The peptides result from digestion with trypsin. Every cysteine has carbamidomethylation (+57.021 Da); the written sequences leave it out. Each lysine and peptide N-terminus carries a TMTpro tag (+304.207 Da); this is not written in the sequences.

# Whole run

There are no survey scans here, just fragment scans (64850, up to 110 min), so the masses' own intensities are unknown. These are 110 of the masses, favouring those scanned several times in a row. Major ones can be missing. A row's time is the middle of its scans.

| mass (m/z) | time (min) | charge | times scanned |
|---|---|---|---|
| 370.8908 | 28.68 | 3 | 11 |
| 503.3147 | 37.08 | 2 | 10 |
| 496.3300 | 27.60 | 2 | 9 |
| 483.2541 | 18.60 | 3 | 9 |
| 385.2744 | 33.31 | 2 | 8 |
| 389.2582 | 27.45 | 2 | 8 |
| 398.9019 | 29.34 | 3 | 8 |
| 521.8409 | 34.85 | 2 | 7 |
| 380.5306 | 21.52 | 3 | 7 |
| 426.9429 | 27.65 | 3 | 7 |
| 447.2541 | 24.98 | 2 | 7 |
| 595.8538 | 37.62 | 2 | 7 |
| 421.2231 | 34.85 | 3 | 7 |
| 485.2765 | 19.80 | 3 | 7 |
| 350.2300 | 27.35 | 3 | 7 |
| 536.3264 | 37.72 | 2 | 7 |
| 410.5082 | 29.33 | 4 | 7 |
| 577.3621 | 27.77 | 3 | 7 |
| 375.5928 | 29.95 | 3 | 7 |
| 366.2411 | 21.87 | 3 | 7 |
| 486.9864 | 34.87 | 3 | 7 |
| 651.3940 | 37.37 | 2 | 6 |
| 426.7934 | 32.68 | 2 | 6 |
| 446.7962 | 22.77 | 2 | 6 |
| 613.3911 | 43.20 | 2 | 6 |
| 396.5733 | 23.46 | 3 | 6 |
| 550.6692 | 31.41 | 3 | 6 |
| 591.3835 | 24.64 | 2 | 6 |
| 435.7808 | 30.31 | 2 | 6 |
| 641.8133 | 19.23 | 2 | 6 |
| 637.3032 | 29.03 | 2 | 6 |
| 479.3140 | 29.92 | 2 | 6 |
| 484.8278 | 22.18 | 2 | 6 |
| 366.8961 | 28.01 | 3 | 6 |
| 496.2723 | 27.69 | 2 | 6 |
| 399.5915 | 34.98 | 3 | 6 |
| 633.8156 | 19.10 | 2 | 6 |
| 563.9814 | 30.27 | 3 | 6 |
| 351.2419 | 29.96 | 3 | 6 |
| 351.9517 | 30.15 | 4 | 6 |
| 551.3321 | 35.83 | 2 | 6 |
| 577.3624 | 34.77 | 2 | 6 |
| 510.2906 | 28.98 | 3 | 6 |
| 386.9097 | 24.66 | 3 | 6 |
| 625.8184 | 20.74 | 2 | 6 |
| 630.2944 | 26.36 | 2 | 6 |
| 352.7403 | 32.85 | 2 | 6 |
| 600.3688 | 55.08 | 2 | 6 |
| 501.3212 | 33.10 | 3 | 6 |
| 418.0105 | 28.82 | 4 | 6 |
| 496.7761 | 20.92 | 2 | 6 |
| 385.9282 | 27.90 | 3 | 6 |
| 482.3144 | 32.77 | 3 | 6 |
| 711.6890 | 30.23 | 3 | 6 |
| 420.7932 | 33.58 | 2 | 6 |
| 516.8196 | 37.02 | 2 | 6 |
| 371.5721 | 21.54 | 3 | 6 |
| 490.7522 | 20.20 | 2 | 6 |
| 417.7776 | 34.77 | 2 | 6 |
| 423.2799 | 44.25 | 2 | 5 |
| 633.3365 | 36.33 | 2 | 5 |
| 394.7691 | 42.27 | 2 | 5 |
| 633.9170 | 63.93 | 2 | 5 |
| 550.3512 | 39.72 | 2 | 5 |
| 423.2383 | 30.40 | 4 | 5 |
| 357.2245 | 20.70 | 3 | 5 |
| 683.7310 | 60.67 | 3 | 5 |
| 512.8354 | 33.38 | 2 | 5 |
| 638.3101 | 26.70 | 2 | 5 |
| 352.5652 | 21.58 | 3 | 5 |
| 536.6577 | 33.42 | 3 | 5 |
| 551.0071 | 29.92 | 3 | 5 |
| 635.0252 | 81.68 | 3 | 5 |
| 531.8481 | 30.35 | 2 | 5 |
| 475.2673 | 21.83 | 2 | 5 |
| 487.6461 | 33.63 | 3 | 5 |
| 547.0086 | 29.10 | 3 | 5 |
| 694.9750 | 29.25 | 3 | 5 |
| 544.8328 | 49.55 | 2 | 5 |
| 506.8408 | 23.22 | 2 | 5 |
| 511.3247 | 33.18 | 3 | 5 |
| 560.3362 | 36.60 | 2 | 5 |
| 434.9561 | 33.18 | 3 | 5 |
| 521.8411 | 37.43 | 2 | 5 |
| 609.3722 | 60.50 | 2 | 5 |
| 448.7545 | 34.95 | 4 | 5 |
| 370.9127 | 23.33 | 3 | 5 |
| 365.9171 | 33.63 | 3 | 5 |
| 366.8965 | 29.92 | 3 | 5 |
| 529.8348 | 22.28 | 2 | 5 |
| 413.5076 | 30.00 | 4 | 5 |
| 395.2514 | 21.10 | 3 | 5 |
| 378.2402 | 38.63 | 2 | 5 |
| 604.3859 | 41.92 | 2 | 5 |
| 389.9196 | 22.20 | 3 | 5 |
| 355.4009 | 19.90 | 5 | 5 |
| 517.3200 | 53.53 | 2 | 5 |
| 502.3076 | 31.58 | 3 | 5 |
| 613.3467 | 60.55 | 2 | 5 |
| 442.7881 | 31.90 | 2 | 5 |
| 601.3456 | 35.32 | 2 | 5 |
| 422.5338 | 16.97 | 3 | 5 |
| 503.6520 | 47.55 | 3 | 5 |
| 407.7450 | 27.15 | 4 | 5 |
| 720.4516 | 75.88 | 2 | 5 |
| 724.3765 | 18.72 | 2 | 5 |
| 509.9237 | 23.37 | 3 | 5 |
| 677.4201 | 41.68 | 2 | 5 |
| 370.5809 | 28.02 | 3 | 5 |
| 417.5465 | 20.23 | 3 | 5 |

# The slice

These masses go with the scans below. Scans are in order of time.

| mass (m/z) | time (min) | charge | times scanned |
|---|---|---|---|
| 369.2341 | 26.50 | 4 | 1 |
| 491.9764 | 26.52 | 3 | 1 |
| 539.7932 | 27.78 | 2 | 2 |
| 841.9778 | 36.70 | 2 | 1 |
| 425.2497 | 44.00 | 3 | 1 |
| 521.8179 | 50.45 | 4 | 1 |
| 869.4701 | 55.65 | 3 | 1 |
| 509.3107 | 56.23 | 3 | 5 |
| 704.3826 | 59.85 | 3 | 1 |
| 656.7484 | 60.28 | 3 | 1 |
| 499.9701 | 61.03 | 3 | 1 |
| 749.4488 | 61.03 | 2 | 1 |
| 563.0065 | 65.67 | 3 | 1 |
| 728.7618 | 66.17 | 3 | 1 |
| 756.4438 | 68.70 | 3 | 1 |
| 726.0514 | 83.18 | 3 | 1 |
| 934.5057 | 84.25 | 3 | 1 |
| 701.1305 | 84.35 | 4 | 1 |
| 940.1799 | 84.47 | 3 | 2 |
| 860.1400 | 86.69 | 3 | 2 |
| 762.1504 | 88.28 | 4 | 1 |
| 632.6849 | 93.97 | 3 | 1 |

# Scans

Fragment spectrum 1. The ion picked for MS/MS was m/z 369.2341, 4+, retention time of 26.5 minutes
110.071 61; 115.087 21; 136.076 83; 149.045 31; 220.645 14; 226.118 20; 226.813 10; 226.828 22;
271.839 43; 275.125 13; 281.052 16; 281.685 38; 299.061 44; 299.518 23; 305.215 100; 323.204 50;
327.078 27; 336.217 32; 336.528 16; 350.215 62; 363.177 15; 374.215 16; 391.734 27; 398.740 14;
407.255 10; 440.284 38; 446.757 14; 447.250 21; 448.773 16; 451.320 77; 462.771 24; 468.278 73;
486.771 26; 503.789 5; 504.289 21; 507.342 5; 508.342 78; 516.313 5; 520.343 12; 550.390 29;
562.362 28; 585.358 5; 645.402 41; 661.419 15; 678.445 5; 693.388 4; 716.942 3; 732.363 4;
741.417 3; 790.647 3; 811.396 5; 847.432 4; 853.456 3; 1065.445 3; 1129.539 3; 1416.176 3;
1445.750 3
Peptide candidates:
* TRHPQVK (near certain)
Peak identities: tag ion = 305.215, y1 = 451.320, b3²⁺ = 350.215, immonium H = 110.071, b2²⁺ = 281.685, y2 = 550.390, b2 = 562.362, b5²⁺ = 462.771, y3-NH3 = 661.419, HPQ internal = 363.177, b4²⁺ = 398.740, y3 = 678.445, b6-NH3²⁺ = 503.789

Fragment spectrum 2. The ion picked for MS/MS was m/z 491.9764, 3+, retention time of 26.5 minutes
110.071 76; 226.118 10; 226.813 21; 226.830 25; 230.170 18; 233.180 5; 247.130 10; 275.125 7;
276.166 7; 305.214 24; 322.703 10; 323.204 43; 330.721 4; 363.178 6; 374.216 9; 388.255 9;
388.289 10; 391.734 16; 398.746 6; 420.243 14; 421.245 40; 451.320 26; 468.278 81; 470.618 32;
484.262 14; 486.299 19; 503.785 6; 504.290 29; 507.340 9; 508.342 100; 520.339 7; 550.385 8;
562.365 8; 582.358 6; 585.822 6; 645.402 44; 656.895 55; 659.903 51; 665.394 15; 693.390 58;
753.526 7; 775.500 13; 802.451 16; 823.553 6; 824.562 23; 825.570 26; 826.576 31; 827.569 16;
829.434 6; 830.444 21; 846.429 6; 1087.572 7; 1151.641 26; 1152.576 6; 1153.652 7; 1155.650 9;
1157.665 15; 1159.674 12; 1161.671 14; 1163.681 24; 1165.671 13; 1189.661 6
The same neutral mass as scan 1, at another charge and at about the same time. Shared peaks include scan 1's b2, b4²⁺, y1 and y2.
Peptide candidates:
* TRHPQVK (very likely)
Peak identities: immonium H = 110.071, y1 = 451.320, tag ion = 305.214, parent-NH3³⁺ = 486.299, y4 = 775.500, y4²⁺ = 388.255, b2 = 562.365, y2 = 550.385, b4²⁺ = 398.746

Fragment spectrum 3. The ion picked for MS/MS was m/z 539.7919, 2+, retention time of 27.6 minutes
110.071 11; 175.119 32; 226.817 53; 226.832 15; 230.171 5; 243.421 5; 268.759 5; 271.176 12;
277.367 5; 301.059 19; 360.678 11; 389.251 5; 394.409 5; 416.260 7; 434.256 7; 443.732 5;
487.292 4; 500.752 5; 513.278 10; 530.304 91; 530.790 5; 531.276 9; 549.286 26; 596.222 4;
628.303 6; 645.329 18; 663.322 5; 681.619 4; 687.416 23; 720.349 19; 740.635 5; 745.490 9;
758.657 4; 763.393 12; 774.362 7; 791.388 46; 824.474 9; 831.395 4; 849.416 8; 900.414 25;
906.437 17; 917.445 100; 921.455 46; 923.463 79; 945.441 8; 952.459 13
Peptide candidates:
* EDNGAIR (near certain)
Peak identities: y5 = 530.304, b5 = 791.388, y1 = 175.119, b2 = 549.286, b4 = 720.349, y6 = 645.329, a5 = 763.393, y2-NH3 = 271.176, y5-NH3 = 513.278, parent-NH3²⁺ = 531.276, b1 = 434.256, y4 = 416.260, b5-NH3 = 774.362, y6-NH3 = 628.303, b3 = 663.322, parent-H2O²⁺ = 530.790

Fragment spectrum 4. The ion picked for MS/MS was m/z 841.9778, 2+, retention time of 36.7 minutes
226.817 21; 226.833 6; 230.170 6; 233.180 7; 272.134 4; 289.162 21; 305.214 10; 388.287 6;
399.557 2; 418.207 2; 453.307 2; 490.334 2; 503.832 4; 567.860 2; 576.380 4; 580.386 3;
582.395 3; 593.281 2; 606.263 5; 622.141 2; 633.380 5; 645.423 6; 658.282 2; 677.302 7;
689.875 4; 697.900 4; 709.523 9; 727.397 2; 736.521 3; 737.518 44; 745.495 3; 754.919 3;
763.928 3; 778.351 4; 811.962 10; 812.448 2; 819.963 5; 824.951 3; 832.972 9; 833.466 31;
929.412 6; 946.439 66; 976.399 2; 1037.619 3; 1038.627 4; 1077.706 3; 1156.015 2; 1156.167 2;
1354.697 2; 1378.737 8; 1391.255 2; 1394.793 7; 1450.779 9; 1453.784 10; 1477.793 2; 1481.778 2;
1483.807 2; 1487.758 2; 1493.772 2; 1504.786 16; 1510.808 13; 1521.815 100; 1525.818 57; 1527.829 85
Peptide candidates:
* KPATAGMENR (near certain)
Peak identities: y9 = 946.439, b1 = 737.518, parent-NH3²⁺ = 833.466, y2 = 289.162, tag ion = 305.214, a1 = 709.523, parent-H2O²⁺ = 832.972, b8 = 1394.793, y6 = 677.302, y9-NH3 = 929.412, y5 = 606.263, b7²⁺ = 633.380, b8²⁺ = 697.900, y7 = 778.351, y2-NH3 = 272.134, b9²⁺ = 754.919, b6²⁺ = 567.860, y3 = 418.207

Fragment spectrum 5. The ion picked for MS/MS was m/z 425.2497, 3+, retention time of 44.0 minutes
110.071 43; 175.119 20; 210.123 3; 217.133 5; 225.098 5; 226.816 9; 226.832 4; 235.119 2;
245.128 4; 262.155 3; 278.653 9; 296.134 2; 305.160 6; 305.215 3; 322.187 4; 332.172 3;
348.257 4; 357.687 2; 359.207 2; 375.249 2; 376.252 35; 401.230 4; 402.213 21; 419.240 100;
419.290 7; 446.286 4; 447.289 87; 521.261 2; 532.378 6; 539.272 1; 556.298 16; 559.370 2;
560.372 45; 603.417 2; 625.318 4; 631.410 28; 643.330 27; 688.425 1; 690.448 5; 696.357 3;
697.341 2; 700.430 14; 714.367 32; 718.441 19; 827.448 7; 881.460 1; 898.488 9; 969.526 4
Peptide candidates:
* AAIASHPFR (near certain)
Peak identities: y3 = 419.240, b2 = 447.289, b3 = 560.372, immonium H = 110.071, b1 = 376.252, y6 = 714.367, b4 = 631.410, y5 = 643.330, y3-NH3 = 402.213, y1 = 175.119, b5 = 718.441, y4 = 556.298, b5-H2O = 700.430, y8 = 898.488, y4²⁺ = 278.653, y7 = 827.448, a2 = 419.290, a3 = 532.378, y2-NH3 = 305.160, SH internal = 225.098, a5 = 690.448, PF-CO internal = 217.133, a1 = 348.257, y2 = 322.187, y5-H2O = 625.318, y3-H2O = 401.230, PF internal = 245.128, tag ion = 305.215, y3²⁺ = 210.123, y6-H2O = 696.357, HP internal = 235.119, ASH internal = 296.134, y6-NH3 = 697.341, y6²⁺ = 357.687, a4 = 603.417, y4-NH3 = 539.272, y8-NH3 = 881.460

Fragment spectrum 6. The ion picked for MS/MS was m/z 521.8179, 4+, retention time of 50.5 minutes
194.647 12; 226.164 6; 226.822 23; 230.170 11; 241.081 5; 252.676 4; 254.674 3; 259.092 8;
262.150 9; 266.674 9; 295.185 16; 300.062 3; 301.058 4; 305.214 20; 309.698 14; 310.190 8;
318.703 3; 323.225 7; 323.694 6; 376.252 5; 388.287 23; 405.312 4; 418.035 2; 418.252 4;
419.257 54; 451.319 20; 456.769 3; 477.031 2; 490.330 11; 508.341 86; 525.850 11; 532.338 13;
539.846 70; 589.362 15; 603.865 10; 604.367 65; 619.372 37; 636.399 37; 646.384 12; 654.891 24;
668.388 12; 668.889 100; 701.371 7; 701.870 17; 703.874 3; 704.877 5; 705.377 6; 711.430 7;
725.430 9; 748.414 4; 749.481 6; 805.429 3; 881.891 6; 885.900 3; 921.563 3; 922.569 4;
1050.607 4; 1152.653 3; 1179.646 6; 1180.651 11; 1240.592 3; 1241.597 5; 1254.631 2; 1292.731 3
Peptide candidates:
* NLMTTITGVVLAGGK selected as M+1 (likely)
Peak identities: y2 = 508.341, b1 = 419.257, y4-NH3 = 619.372, y4 = 636.399, tag ion = 305.214, y1 = 451.319, b2 = 532.338, y2-H2O = 490.330, y4-NH3²⁺ = 310.190, y5 = 749.481, y1²⁺ = 226.164, y2²⁺ = 254.674, y4²⁺ = 318.703

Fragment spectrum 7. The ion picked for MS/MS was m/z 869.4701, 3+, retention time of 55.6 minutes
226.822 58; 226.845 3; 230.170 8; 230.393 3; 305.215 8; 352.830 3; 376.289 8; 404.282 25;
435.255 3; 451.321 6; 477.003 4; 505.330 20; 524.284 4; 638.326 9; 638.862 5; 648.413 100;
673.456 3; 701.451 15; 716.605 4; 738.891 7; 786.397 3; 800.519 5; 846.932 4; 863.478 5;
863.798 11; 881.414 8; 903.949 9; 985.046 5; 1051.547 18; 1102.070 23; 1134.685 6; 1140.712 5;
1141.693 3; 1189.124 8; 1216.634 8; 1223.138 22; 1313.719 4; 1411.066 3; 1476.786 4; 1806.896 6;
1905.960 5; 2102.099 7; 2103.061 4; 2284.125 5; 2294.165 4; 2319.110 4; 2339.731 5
Peptide candidates:
* VTPVVNSEYKNENYVSR (near certain)
Peak identities: b1 = 404.282, y16²⁺ = 1102.070, b2 = 505.330, y15²⁺ = 1051.547, b4 = 701.451, parent-NH3³⁺ = 863.798, y5 = 638.326, y12²⁺ = 903.949, a1 = 376.289, y7 = 881.414, tag ion = 305.215, y15 = 2102.099, y9²⁺ = 738.891, y12 = 1806.896, b5 = 800.519, b12²⁺ = 985.046, parent-H2O³⁺ = 863.478, y13 = 1905.960, y9 = 1476.786, y4 = 524.284, y8 = 1313.719, y11²⁺ = 846.932, a4 = 673.456

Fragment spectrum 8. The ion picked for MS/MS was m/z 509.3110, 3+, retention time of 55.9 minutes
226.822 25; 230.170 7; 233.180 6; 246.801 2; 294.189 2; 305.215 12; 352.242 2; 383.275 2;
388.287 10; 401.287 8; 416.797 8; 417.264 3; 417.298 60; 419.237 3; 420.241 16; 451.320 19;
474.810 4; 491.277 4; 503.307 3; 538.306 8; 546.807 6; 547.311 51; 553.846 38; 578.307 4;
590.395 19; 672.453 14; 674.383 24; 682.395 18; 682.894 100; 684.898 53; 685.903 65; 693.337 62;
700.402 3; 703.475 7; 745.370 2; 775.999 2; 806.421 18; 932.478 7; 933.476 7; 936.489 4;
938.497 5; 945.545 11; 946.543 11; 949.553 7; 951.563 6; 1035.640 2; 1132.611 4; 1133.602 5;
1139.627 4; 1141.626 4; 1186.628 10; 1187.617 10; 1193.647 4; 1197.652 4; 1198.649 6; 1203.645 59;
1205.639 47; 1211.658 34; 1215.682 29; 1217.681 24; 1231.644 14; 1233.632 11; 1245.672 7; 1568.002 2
Peptide candidates:
* DASDLLRK (near certain)
Peak identities: b4 = 693.337, y4²⁺ = 417.298, y7²⁺ = 553.846, y1 = 451.320, y2-NH3 = 590.395, b5 = 806.421, b1 = 420.241, tag ion = 305.215, b7²⁺ = 538.306, y3-NH3 = 703.475, y5²⁺ = 474.810, b2 = 491.277, b3 = 578.307, parent-H2O³⁺ = 503.307, y3-NH3²⁺ = 352.242, y6 = 1035.640, LLR internal = 383.275

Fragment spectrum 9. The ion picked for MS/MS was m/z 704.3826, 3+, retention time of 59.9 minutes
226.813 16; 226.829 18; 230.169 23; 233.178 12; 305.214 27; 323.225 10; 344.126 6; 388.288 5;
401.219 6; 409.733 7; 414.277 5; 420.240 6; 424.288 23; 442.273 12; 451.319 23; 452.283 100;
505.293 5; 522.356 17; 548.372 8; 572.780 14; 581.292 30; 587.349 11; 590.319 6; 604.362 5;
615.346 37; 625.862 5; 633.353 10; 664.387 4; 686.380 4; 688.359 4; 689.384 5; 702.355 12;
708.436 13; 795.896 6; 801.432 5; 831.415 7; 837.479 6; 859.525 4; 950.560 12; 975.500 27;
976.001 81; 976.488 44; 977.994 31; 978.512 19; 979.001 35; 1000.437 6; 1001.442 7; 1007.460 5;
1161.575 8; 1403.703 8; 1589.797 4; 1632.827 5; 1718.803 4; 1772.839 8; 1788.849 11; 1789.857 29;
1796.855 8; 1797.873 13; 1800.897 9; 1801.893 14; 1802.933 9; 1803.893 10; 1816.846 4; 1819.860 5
Peptide candidates:
* HYGRPMDIEWAK (near certain)
Peak identities: b7²⁺ = 581.292, tag ion = 305.214, y1 = 451.319, y2 = 522.356, b7-NH3²⁺ = 572.780, y3 = 708.436, y5 = 950.560, b9²⁺ = 702.355, b1 = 442.273, b9 = 1403.703, b7 = 1161.575, b4²⁺ = 409.733, y4 = 837.479, b4-NH3²⁺ = 401.219, a1 = 414.277, b4-NH3 = 801.432, b10 = 1589.797

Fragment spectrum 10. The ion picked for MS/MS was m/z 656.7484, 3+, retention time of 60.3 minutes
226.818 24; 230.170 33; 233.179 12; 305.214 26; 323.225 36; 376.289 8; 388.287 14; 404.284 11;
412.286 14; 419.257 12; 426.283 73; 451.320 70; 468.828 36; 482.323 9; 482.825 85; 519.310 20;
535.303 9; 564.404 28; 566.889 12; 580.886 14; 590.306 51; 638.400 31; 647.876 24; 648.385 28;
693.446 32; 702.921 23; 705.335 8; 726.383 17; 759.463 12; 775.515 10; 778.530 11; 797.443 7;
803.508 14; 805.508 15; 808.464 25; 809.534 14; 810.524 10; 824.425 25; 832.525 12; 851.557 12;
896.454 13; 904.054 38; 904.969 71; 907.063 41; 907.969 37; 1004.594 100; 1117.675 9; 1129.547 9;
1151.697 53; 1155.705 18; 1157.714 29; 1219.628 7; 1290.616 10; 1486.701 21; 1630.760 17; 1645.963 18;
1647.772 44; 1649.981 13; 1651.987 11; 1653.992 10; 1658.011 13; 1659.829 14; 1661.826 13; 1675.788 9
Peptide candidates:
* NKIPVDEIK (near certain)
Peak identities: y6 = 1004.594, b3²⁺ = 482.825, b2²⁺ = 426.283, y1 = 451.320, y3 = 693.446, b6²⁺ = 638.400, y2 = 564.404, tag ion = 305.214, b7²⁺ = 702.921, b5²⁺ = 580.886, b2 = 851.557, b1 = 419.257, b8²⁺ = 759.463, y7 = 1117.675

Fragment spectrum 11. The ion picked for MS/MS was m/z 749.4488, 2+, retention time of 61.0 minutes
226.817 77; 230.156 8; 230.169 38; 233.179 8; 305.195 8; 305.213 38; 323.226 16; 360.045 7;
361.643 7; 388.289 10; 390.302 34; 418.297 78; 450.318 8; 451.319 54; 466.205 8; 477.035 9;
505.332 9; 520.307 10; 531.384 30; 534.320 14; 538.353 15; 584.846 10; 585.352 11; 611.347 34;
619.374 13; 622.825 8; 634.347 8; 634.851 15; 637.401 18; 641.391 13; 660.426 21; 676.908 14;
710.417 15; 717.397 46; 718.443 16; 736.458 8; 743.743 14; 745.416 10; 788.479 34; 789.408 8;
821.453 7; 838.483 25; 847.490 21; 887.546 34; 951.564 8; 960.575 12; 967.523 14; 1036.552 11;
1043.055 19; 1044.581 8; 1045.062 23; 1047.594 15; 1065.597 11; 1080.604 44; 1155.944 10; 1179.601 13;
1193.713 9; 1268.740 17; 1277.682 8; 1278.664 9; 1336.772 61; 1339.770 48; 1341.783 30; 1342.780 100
Peptide candidates:
* IIEQVCK (near certain)
Peak identities: b1 = 418.297, y1 = 451.319, y6 = 1080.604, tag ion = 305.213, y2 = 611.347, b4 = 788.479, a1 = 390.302, b5 = 887.546, b2 = 531.384, y4 = 838.483, b3 = 660.426, b6 = 1047.594, y3 = 710.417, y5 = 967.523, y4-NH3 = 821.453

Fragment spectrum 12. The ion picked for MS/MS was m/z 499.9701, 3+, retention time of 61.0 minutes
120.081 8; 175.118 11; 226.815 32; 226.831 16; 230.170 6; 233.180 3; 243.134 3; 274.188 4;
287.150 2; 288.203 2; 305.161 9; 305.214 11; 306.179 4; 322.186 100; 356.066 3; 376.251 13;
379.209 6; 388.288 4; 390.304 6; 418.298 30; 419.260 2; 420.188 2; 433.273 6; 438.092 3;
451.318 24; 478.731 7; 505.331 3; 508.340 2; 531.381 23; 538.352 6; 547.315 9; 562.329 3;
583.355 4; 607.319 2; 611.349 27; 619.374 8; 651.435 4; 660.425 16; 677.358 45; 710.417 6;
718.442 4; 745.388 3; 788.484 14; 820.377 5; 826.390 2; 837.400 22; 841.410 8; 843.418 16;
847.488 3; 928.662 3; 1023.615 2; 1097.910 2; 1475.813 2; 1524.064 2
The same neutral mass as scan 11, in a different charge state and at about the same time. The peaks in common include scan 11's b1, b2, b3, b4, y1, y2 and y3.
Peptide candidates:
* IIEQVCK (near certain)
Peak identities: b1 = 418.298, y2 = 611.349, y1 = 451.318, b2 = 531.381, b3 = 660.425, b4 = 788.484, tag ion = 305.214, a1 = 390.304, y3 = 710.417, y2²⁺ = 306.179
Likely co-fragmented peptide: ISNVELSK (3+, m/z 499.98): b2 = 505.331, y2 = 538.352, b3 = 619.374, y3 = 651.435, b4 = 718.442, b5 = 847.488

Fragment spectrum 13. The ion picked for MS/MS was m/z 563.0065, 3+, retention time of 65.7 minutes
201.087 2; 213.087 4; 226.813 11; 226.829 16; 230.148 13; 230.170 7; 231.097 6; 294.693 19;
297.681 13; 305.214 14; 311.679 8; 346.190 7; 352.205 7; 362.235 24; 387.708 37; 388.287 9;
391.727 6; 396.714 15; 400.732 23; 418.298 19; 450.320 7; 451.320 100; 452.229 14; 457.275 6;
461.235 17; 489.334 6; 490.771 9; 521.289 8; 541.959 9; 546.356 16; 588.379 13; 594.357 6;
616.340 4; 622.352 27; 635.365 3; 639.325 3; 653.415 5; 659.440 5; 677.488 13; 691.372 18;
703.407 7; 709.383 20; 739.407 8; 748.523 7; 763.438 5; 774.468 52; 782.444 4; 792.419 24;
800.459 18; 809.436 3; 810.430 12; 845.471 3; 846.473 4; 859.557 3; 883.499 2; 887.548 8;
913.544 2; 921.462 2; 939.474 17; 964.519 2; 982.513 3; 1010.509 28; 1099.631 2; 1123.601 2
Peptide candidates:
* IAGIN(+0.98)IPDHK (near certain)
Peak identities: y1 = 451.320, b5 = 774.468, y4²⁺ = 400.732, y2²⁺ = 294.693, b1 = 418.298, y4 = 800.459, b3 = 546.356, tag ion = 305.214, y2 = 588.379, b6 = 887.548, y3 = 703.407, y3²⁺ = 352.205, y5²⁺ = 457.275, b2 = 489.334, y4-H2O²⁺ = 391.727, b4 = 659.440, PD internal = 213.087, y4-H2O = 782.444, y9²⁺ = 635.365, a6 = 859.557, y5 = 913.544, b8 = 1099.631

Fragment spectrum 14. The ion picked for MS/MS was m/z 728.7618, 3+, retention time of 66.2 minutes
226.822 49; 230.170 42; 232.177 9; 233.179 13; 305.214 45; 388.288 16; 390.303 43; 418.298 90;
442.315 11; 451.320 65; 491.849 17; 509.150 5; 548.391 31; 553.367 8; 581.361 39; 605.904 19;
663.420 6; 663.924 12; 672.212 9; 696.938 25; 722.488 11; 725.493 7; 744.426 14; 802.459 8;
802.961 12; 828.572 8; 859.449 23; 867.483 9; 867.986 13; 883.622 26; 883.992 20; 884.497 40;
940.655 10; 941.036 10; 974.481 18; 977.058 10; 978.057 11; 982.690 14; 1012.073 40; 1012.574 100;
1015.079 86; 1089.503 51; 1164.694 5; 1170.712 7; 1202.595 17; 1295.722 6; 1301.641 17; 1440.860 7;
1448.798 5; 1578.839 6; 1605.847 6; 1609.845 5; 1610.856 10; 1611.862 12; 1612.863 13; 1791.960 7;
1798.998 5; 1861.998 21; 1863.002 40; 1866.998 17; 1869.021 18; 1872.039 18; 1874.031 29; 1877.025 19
Peptide candidates:
* IYYDDDIVKK (near certain)
Peak identities: b1 = 418.298, y1 = 451.320, b6 = 1089.503, tag ion = 305.214, a1 = 390.303, y9²⁺ 13C = 884.497, b2 = 581.361, y4²⁺ = 548.391, y2 = 883.622, b4 = 859.449, y9²⁺ = 883.992, y5²⁺ = 605.904, b5 = 974.481, b7 = 1202.595, y3²⁺ = 491.849, b3 = 744.426, y3 = 982.690, b9²⁺ 13C = 867.986, y8²⁺ 13C = 802.961, y2²⁺ = 442.315, b9²⁺ = 867.483, y8²⁺ = 802.459, a2 = 553.367, y7 = 1440.860, y6²⁺ = 663.420, YDDD internal = 509.150

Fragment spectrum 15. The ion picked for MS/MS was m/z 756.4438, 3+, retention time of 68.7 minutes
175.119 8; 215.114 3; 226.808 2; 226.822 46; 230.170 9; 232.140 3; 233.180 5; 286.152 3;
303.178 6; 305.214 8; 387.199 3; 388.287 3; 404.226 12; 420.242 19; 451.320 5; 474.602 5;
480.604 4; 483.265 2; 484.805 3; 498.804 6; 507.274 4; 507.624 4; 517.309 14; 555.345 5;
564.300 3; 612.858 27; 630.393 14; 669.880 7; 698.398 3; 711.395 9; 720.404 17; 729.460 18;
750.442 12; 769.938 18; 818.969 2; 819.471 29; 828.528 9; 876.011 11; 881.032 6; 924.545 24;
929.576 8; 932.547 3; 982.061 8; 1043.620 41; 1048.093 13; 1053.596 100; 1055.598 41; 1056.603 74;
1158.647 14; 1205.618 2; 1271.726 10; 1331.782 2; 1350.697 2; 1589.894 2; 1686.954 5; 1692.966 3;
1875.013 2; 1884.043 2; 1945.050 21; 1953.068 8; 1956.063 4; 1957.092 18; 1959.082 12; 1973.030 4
Peptide candidates:
* DSGKLDNTVVIITAGR (near certain)
Peak identities: y10 = 1043.620, b10²⁺ = 819.471, b6²⁺ = 612.858, y15²⁺ = 924.545, b1 = 420.242, b9²⁺ = 769.938, y7 = 729.460, b8²⁺ = 720.404, y6 = 630.393, y5 = 517.309, y11 = 1158.647, parent-H2O³⁺ = 750.442, y4 = 404.226, b11²⁺ = 876.011, y12 = 1271.726, y8 = 828.528, b8-H2O²⁺ = 711.395, y9 = 929.576, y1 = 175.119, tag ion = 305.214, b7²⁺ = 669.880, b4²⁺ = 498.804, y3 = 303.178, y14²⁺ = 881.032, b5²⁺ = 555.345, b2 = 507.274, y3-NH3 = 286.152, b3 = 564.300, y4-NH3 = 387.199, b12²⁺ = 932.547, y2-NH3 = 215.114, y2 = 232.140

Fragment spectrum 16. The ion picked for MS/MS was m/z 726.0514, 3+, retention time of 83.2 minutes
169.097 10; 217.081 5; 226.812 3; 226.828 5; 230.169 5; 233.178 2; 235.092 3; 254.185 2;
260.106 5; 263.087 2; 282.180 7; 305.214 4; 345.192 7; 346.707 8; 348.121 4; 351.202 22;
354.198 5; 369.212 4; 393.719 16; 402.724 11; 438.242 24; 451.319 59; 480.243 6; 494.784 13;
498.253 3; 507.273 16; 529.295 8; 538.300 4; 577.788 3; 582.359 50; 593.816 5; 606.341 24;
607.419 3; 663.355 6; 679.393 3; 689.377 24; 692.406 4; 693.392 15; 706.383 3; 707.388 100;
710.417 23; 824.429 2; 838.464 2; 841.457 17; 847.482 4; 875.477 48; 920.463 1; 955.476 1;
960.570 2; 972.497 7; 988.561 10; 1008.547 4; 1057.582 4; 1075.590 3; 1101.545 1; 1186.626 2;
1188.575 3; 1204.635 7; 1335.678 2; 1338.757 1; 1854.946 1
Peptide candidates:
* SDVTPALSEMMQMK (near certain)
Peak identities: b4 = 707.388, y1 = 451.319, y2 = 582.359, b6 = 875.477, b4-H2O = 689.377, b3 = 606.341, y3 = 710.417, y4 = 841.457, b2 = 507.273, y3-NH3 = 693.392, b7 = 988.561, PA internal = 169.097, PAL internal = 282.180, b9 = 1204.635, y5 = 972.497, MQ internal = 260.106, SE internal = 217.081, VTPA internal = 369.212, a6 = 847.482, b8-H2O = 1057.582, SEM internal = 348.121, tag ion = 305.214, y3-H2O = 692.406, PALSE internal = 498.253, a4 = 679.393, y7 = 1188.575, b8 = 1075.590, MM-CO internal = 235.092, b10 = 1335.678, y4-NH3 = 824.429, MM internal = 263.087, a7 = 960.570, b9-H2O = 1186.626, y6 = 1101.545, y5-NH3 = 955.476

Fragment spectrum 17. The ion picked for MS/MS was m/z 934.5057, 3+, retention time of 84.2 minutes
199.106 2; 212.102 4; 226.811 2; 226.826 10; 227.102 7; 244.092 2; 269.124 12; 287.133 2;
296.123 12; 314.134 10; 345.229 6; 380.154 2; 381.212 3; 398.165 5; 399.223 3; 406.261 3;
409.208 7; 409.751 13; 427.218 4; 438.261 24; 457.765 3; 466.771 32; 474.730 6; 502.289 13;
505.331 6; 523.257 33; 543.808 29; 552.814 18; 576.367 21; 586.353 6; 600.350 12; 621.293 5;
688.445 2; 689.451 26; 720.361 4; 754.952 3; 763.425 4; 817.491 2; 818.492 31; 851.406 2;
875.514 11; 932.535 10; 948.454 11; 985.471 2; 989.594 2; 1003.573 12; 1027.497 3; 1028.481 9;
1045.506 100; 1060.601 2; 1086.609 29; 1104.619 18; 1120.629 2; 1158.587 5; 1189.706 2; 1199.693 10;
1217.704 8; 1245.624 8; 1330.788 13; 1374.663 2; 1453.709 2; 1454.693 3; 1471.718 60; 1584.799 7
Peptide candidates:
* TVALEGGATILPESLPPMVNTSSGR (near certain)
Peak identities: y10 = 1045.506, y14 = 1471.718, y10²⁺ = 523.257, b5 = 818.492, b9-H2O = 1086.609, b4 = 689.451, b3 = 576.367, b9 = 1104.619, b11 = 1330.788, PES-H2O internal = 296.123, b8 = 1003.573, y9 = 948.454, b6 = 875.514, b7 = 932.535, PES internal = 314.134, b10-H2O = 1199.693, y10-NH3 = 1028.481, y12 = 1245.624, b10 = 1217.704, y15 = 1584.799, PE internal = 227.102, b2 = 505.331, y9²⁺ = 474.730, y11 = 1158.587, y6 = 621.293, y7 = 720.361, LPES internal = 427.218, y10-H2O = 1027.497, b1 = 406.261, y14-NH3 = 1454.693, y8 = 851.406, y14-H2O = 1453.709, GGAT internal = 287.133, EGG internal = 244.092, PE-CO internal = 199.106, y13 = 1374.663, a10 = 1189.706

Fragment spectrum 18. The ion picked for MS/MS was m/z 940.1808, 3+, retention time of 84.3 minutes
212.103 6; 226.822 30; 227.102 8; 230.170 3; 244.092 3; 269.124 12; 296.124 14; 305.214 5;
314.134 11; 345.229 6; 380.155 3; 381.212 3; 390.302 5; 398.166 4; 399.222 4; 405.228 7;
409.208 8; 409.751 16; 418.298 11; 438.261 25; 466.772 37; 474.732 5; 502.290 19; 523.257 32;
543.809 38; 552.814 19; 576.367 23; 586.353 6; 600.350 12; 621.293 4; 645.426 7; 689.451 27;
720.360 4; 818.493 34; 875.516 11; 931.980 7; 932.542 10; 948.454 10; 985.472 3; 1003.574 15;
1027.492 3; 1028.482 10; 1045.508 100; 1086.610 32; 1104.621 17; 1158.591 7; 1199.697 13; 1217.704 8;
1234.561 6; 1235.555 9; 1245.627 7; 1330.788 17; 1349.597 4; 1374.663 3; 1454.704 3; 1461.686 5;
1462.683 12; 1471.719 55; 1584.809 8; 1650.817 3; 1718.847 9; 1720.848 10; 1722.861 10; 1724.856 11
Peptide candidates:
* TVALEGGATILP(+15.99)ESLPPMVNTSSGR selected as M+1 (very likely)
Peak identities: y10 = 1045.508, b5 = 818.493, y10²⁺ = 523.257, b9-H2O = 1086.610, b4 = 689.451, b3 = 576.367, b9 = 1104.621, b11 = 1330.788, b8 = 1003.574, b10-H2O = 1199.697, b6 = 875.516, y9 = 948.454, b7 = 932.542, y10-NH3 = 1028.482, b10 = 1217.704, y11 = 1158.591, y12 = 1245.627, y9²⁺ = 474.732, tag ion = 305.214, y6 = 621.293, y7 = 720.360, y10-H2O = 1027.492, EGG internal = 244.092, y13 = 1374.663

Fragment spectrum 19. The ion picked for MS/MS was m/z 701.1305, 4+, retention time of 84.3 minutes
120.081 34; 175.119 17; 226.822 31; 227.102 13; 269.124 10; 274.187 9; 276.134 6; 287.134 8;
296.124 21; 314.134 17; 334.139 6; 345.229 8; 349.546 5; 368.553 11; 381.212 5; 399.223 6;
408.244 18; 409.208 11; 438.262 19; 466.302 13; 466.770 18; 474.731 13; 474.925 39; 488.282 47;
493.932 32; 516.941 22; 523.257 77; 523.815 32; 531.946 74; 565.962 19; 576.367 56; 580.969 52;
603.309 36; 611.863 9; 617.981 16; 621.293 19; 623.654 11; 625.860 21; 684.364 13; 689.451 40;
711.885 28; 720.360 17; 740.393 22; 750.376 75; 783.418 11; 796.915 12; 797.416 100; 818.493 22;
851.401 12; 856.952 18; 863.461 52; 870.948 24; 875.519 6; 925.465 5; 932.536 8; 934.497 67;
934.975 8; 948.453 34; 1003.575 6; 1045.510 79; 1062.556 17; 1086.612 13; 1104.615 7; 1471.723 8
Same neutral mass as scan 17, in a different charge state and at about the same time. Recurring here: that scan's y6, y7, y8, y9, y9²⁺, y10, y10²⁺ and y14.
Peptide candidates:
* TVALEGGATILPESLPPMVNTSSGR (near certain)
Peak identities: y10 = 1045.510, y10²⁺ = 523.257, b3 = 576.367, b4 = 689.451, y9 = 948.453, b5 = 818.493, PES-H2O internal = 296.124, y6 = 621.293, y1 = 175.119, PES internal = 314.134, y7 = 720.360, y9²⁺ = 474.731, b9-H2O = 1086.612, y8 = 851.401, y14 = 1471.723, GGAT internal = 287.134, b7 = 932.536, b9 = 1104.615, b6 = 875.519, b8 = 1003.575

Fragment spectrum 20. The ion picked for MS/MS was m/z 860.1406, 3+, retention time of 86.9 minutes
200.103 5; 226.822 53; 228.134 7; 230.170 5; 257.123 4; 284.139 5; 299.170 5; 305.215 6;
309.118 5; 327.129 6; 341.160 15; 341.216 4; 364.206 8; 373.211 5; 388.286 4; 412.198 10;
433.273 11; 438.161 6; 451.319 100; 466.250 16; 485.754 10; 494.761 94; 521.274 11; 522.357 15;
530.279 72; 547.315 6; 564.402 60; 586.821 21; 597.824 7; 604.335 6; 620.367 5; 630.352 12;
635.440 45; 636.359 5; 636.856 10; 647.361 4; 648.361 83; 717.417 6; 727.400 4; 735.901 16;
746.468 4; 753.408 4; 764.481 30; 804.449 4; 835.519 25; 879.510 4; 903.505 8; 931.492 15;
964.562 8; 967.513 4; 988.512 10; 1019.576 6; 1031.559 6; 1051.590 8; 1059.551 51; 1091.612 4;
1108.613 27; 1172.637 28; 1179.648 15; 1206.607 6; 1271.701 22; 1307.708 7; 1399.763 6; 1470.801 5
Peptide candidates:
* QGGTPWGALVQAGSEAEALK (near certain)
Peak identities: y1 = 451.319, b4 = 648.361, y2 = 564.402, b8 = 1059.551, y3 = 635.440, y4 = 764.481, b9 = 1172.637, y8 = 1108.613, y5 = 835.519, b10 = 1271.701, PWG internal = 341.160, b6 = 931.492, y9 = 1179.648, b4-H2O = 630.352, b1 = 433.273, PWGA internal = 412.198, b7 = 988.512, y7 = 1051.590, y6 = 964.562, y10 = 1307.708, VQ internal = 228.134, tag ion = 305.215, b11 = 1399.763, b3 = 547.315, a8 = 1031.559, a4 = 620.367, VQA internal = 299.170, QA internal = 200.103, PW internal = 284.139, b12 = 1470.801, LVQ internal = 341.216, b5-H2O = 727.400, y4-H2O = 746.468, QAG internal = 257.123

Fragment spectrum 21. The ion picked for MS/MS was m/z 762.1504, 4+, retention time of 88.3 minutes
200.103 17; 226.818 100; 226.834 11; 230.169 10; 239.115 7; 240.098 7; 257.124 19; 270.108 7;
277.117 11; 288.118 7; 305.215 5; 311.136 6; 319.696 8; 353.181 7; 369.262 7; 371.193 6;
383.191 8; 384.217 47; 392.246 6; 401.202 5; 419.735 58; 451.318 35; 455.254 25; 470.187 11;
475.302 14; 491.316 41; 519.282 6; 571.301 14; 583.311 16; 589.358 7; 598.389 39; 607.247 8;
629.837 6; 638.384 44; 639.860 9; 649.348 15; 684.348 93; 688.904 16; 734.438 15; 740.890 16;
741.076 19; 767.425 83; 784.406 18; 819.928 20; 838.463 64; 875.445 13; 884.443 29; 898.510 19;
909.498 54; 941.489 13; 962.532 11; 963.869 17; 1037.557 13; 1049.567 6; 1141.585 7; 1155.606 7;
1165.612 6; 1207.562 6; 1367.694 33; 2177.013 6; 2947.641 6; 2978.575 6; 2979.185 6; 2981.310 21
Peptide candidates:
* SVFEAAQQIEASLPEGADHYFK (near certain)
Peak identities: y9²⁺ = 684.348, b4 = 767.425, b5 = 838.463, b6 = 909.498, b3 = 638.384, b2 = 491.316, y2 = 598.389, y1 = 451.318, y9 = 1367.694, y13²⁺ = 884.443, y12²⁺ = 819.928, y4 = 898.510, QQ internal = 257.124, y11²⁺ = 784.406, AQ internal = 200.103, y10²⁺ = 740.890, y7²⁺ = 571.301, b7 = 1037.557, y13-H2O²⁺ = 875.445, FE internal = 277.117, PEGAD internal = 470.187, PEGADH internal = 607.247, QIE-H2O internal = 353.181, y7 = 1141.585, EAS internal = 288.118, EAS-H2O internal = 270.108, YF internal = 311.136, QIE internal = 371.193, b8 = 1165.612, b1 = 392.246, IEAS internal = 401.202, tag ion = 305.215

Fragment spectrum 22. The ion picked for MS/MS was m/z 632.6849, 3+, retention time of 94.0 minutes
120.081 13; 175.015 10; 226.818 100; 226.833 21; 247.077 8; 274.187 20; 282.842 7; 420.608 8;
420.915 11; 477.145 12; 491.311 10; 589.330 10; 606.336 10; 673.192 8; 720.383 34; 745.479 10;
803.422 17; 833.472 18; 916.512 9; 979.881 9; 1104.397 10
Peptide candidates:
* VSDNLFLDVLSDVR (near certain)
Peak identities: b4 = 720.383, y2 = 274.187, b5 = 833.472, y7 = 803.422, immonium F = 120.081, b2 = 491.311, y5 = 589.330, b3 = 606.336, y8 = 916.512

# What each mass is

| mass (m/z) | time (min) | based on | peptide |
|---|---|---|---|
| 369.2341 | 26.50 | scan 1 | TRHPQVK |
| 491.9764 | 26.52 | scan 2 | TRHPQVK |
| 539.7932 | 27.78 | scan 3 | EDNGAIR |
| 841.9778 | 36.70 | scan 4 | KPATAGMENR |
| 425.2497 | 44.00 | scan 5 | AAIASHPFR |
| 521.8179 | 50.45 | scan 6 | NLMTTITGVVLAGGK selected as M+1 (uncertain) |
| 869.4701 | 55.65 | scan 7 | VTPVVNSEYKNENYVSR |
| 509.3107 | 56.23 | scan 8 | DASDLLRK |
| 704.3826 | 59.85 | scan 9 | HYGRPMDIEWAK |
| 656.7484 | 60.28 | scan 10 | NKIPVDEIK |
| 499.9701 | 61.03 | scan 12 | IIEQVCK |
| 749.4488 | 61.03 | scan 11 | IIEQVCK |
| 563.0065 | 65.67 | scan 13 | IAGIN(+0.98)IPDHK |
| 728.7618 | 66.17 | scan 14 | IYYDDDIVKK |
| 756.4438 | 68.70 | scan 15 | DSGKLDNTVVIITAGR |
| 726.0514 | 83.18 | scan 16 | SDVTPALSEMMQMK |
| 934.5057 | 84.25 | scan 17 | TVALEGGATILPESLPPMVNTSSGR |
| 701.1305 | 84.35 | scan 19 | TVALEGGATILPESLPPMVNTSSGR |
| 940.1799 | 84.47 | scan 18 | TVALEGGATILP(+15.99)ESLPPMVNTSSGR selected as M+1 |
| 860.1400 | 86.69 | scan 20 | QGGTPWGALVQAGSEAEALK |
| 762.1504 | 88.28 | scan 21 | SVFEAAQQIEASLPEGADHYFK |
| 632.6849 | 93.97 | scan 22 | VSDNLFLDVLSDVR |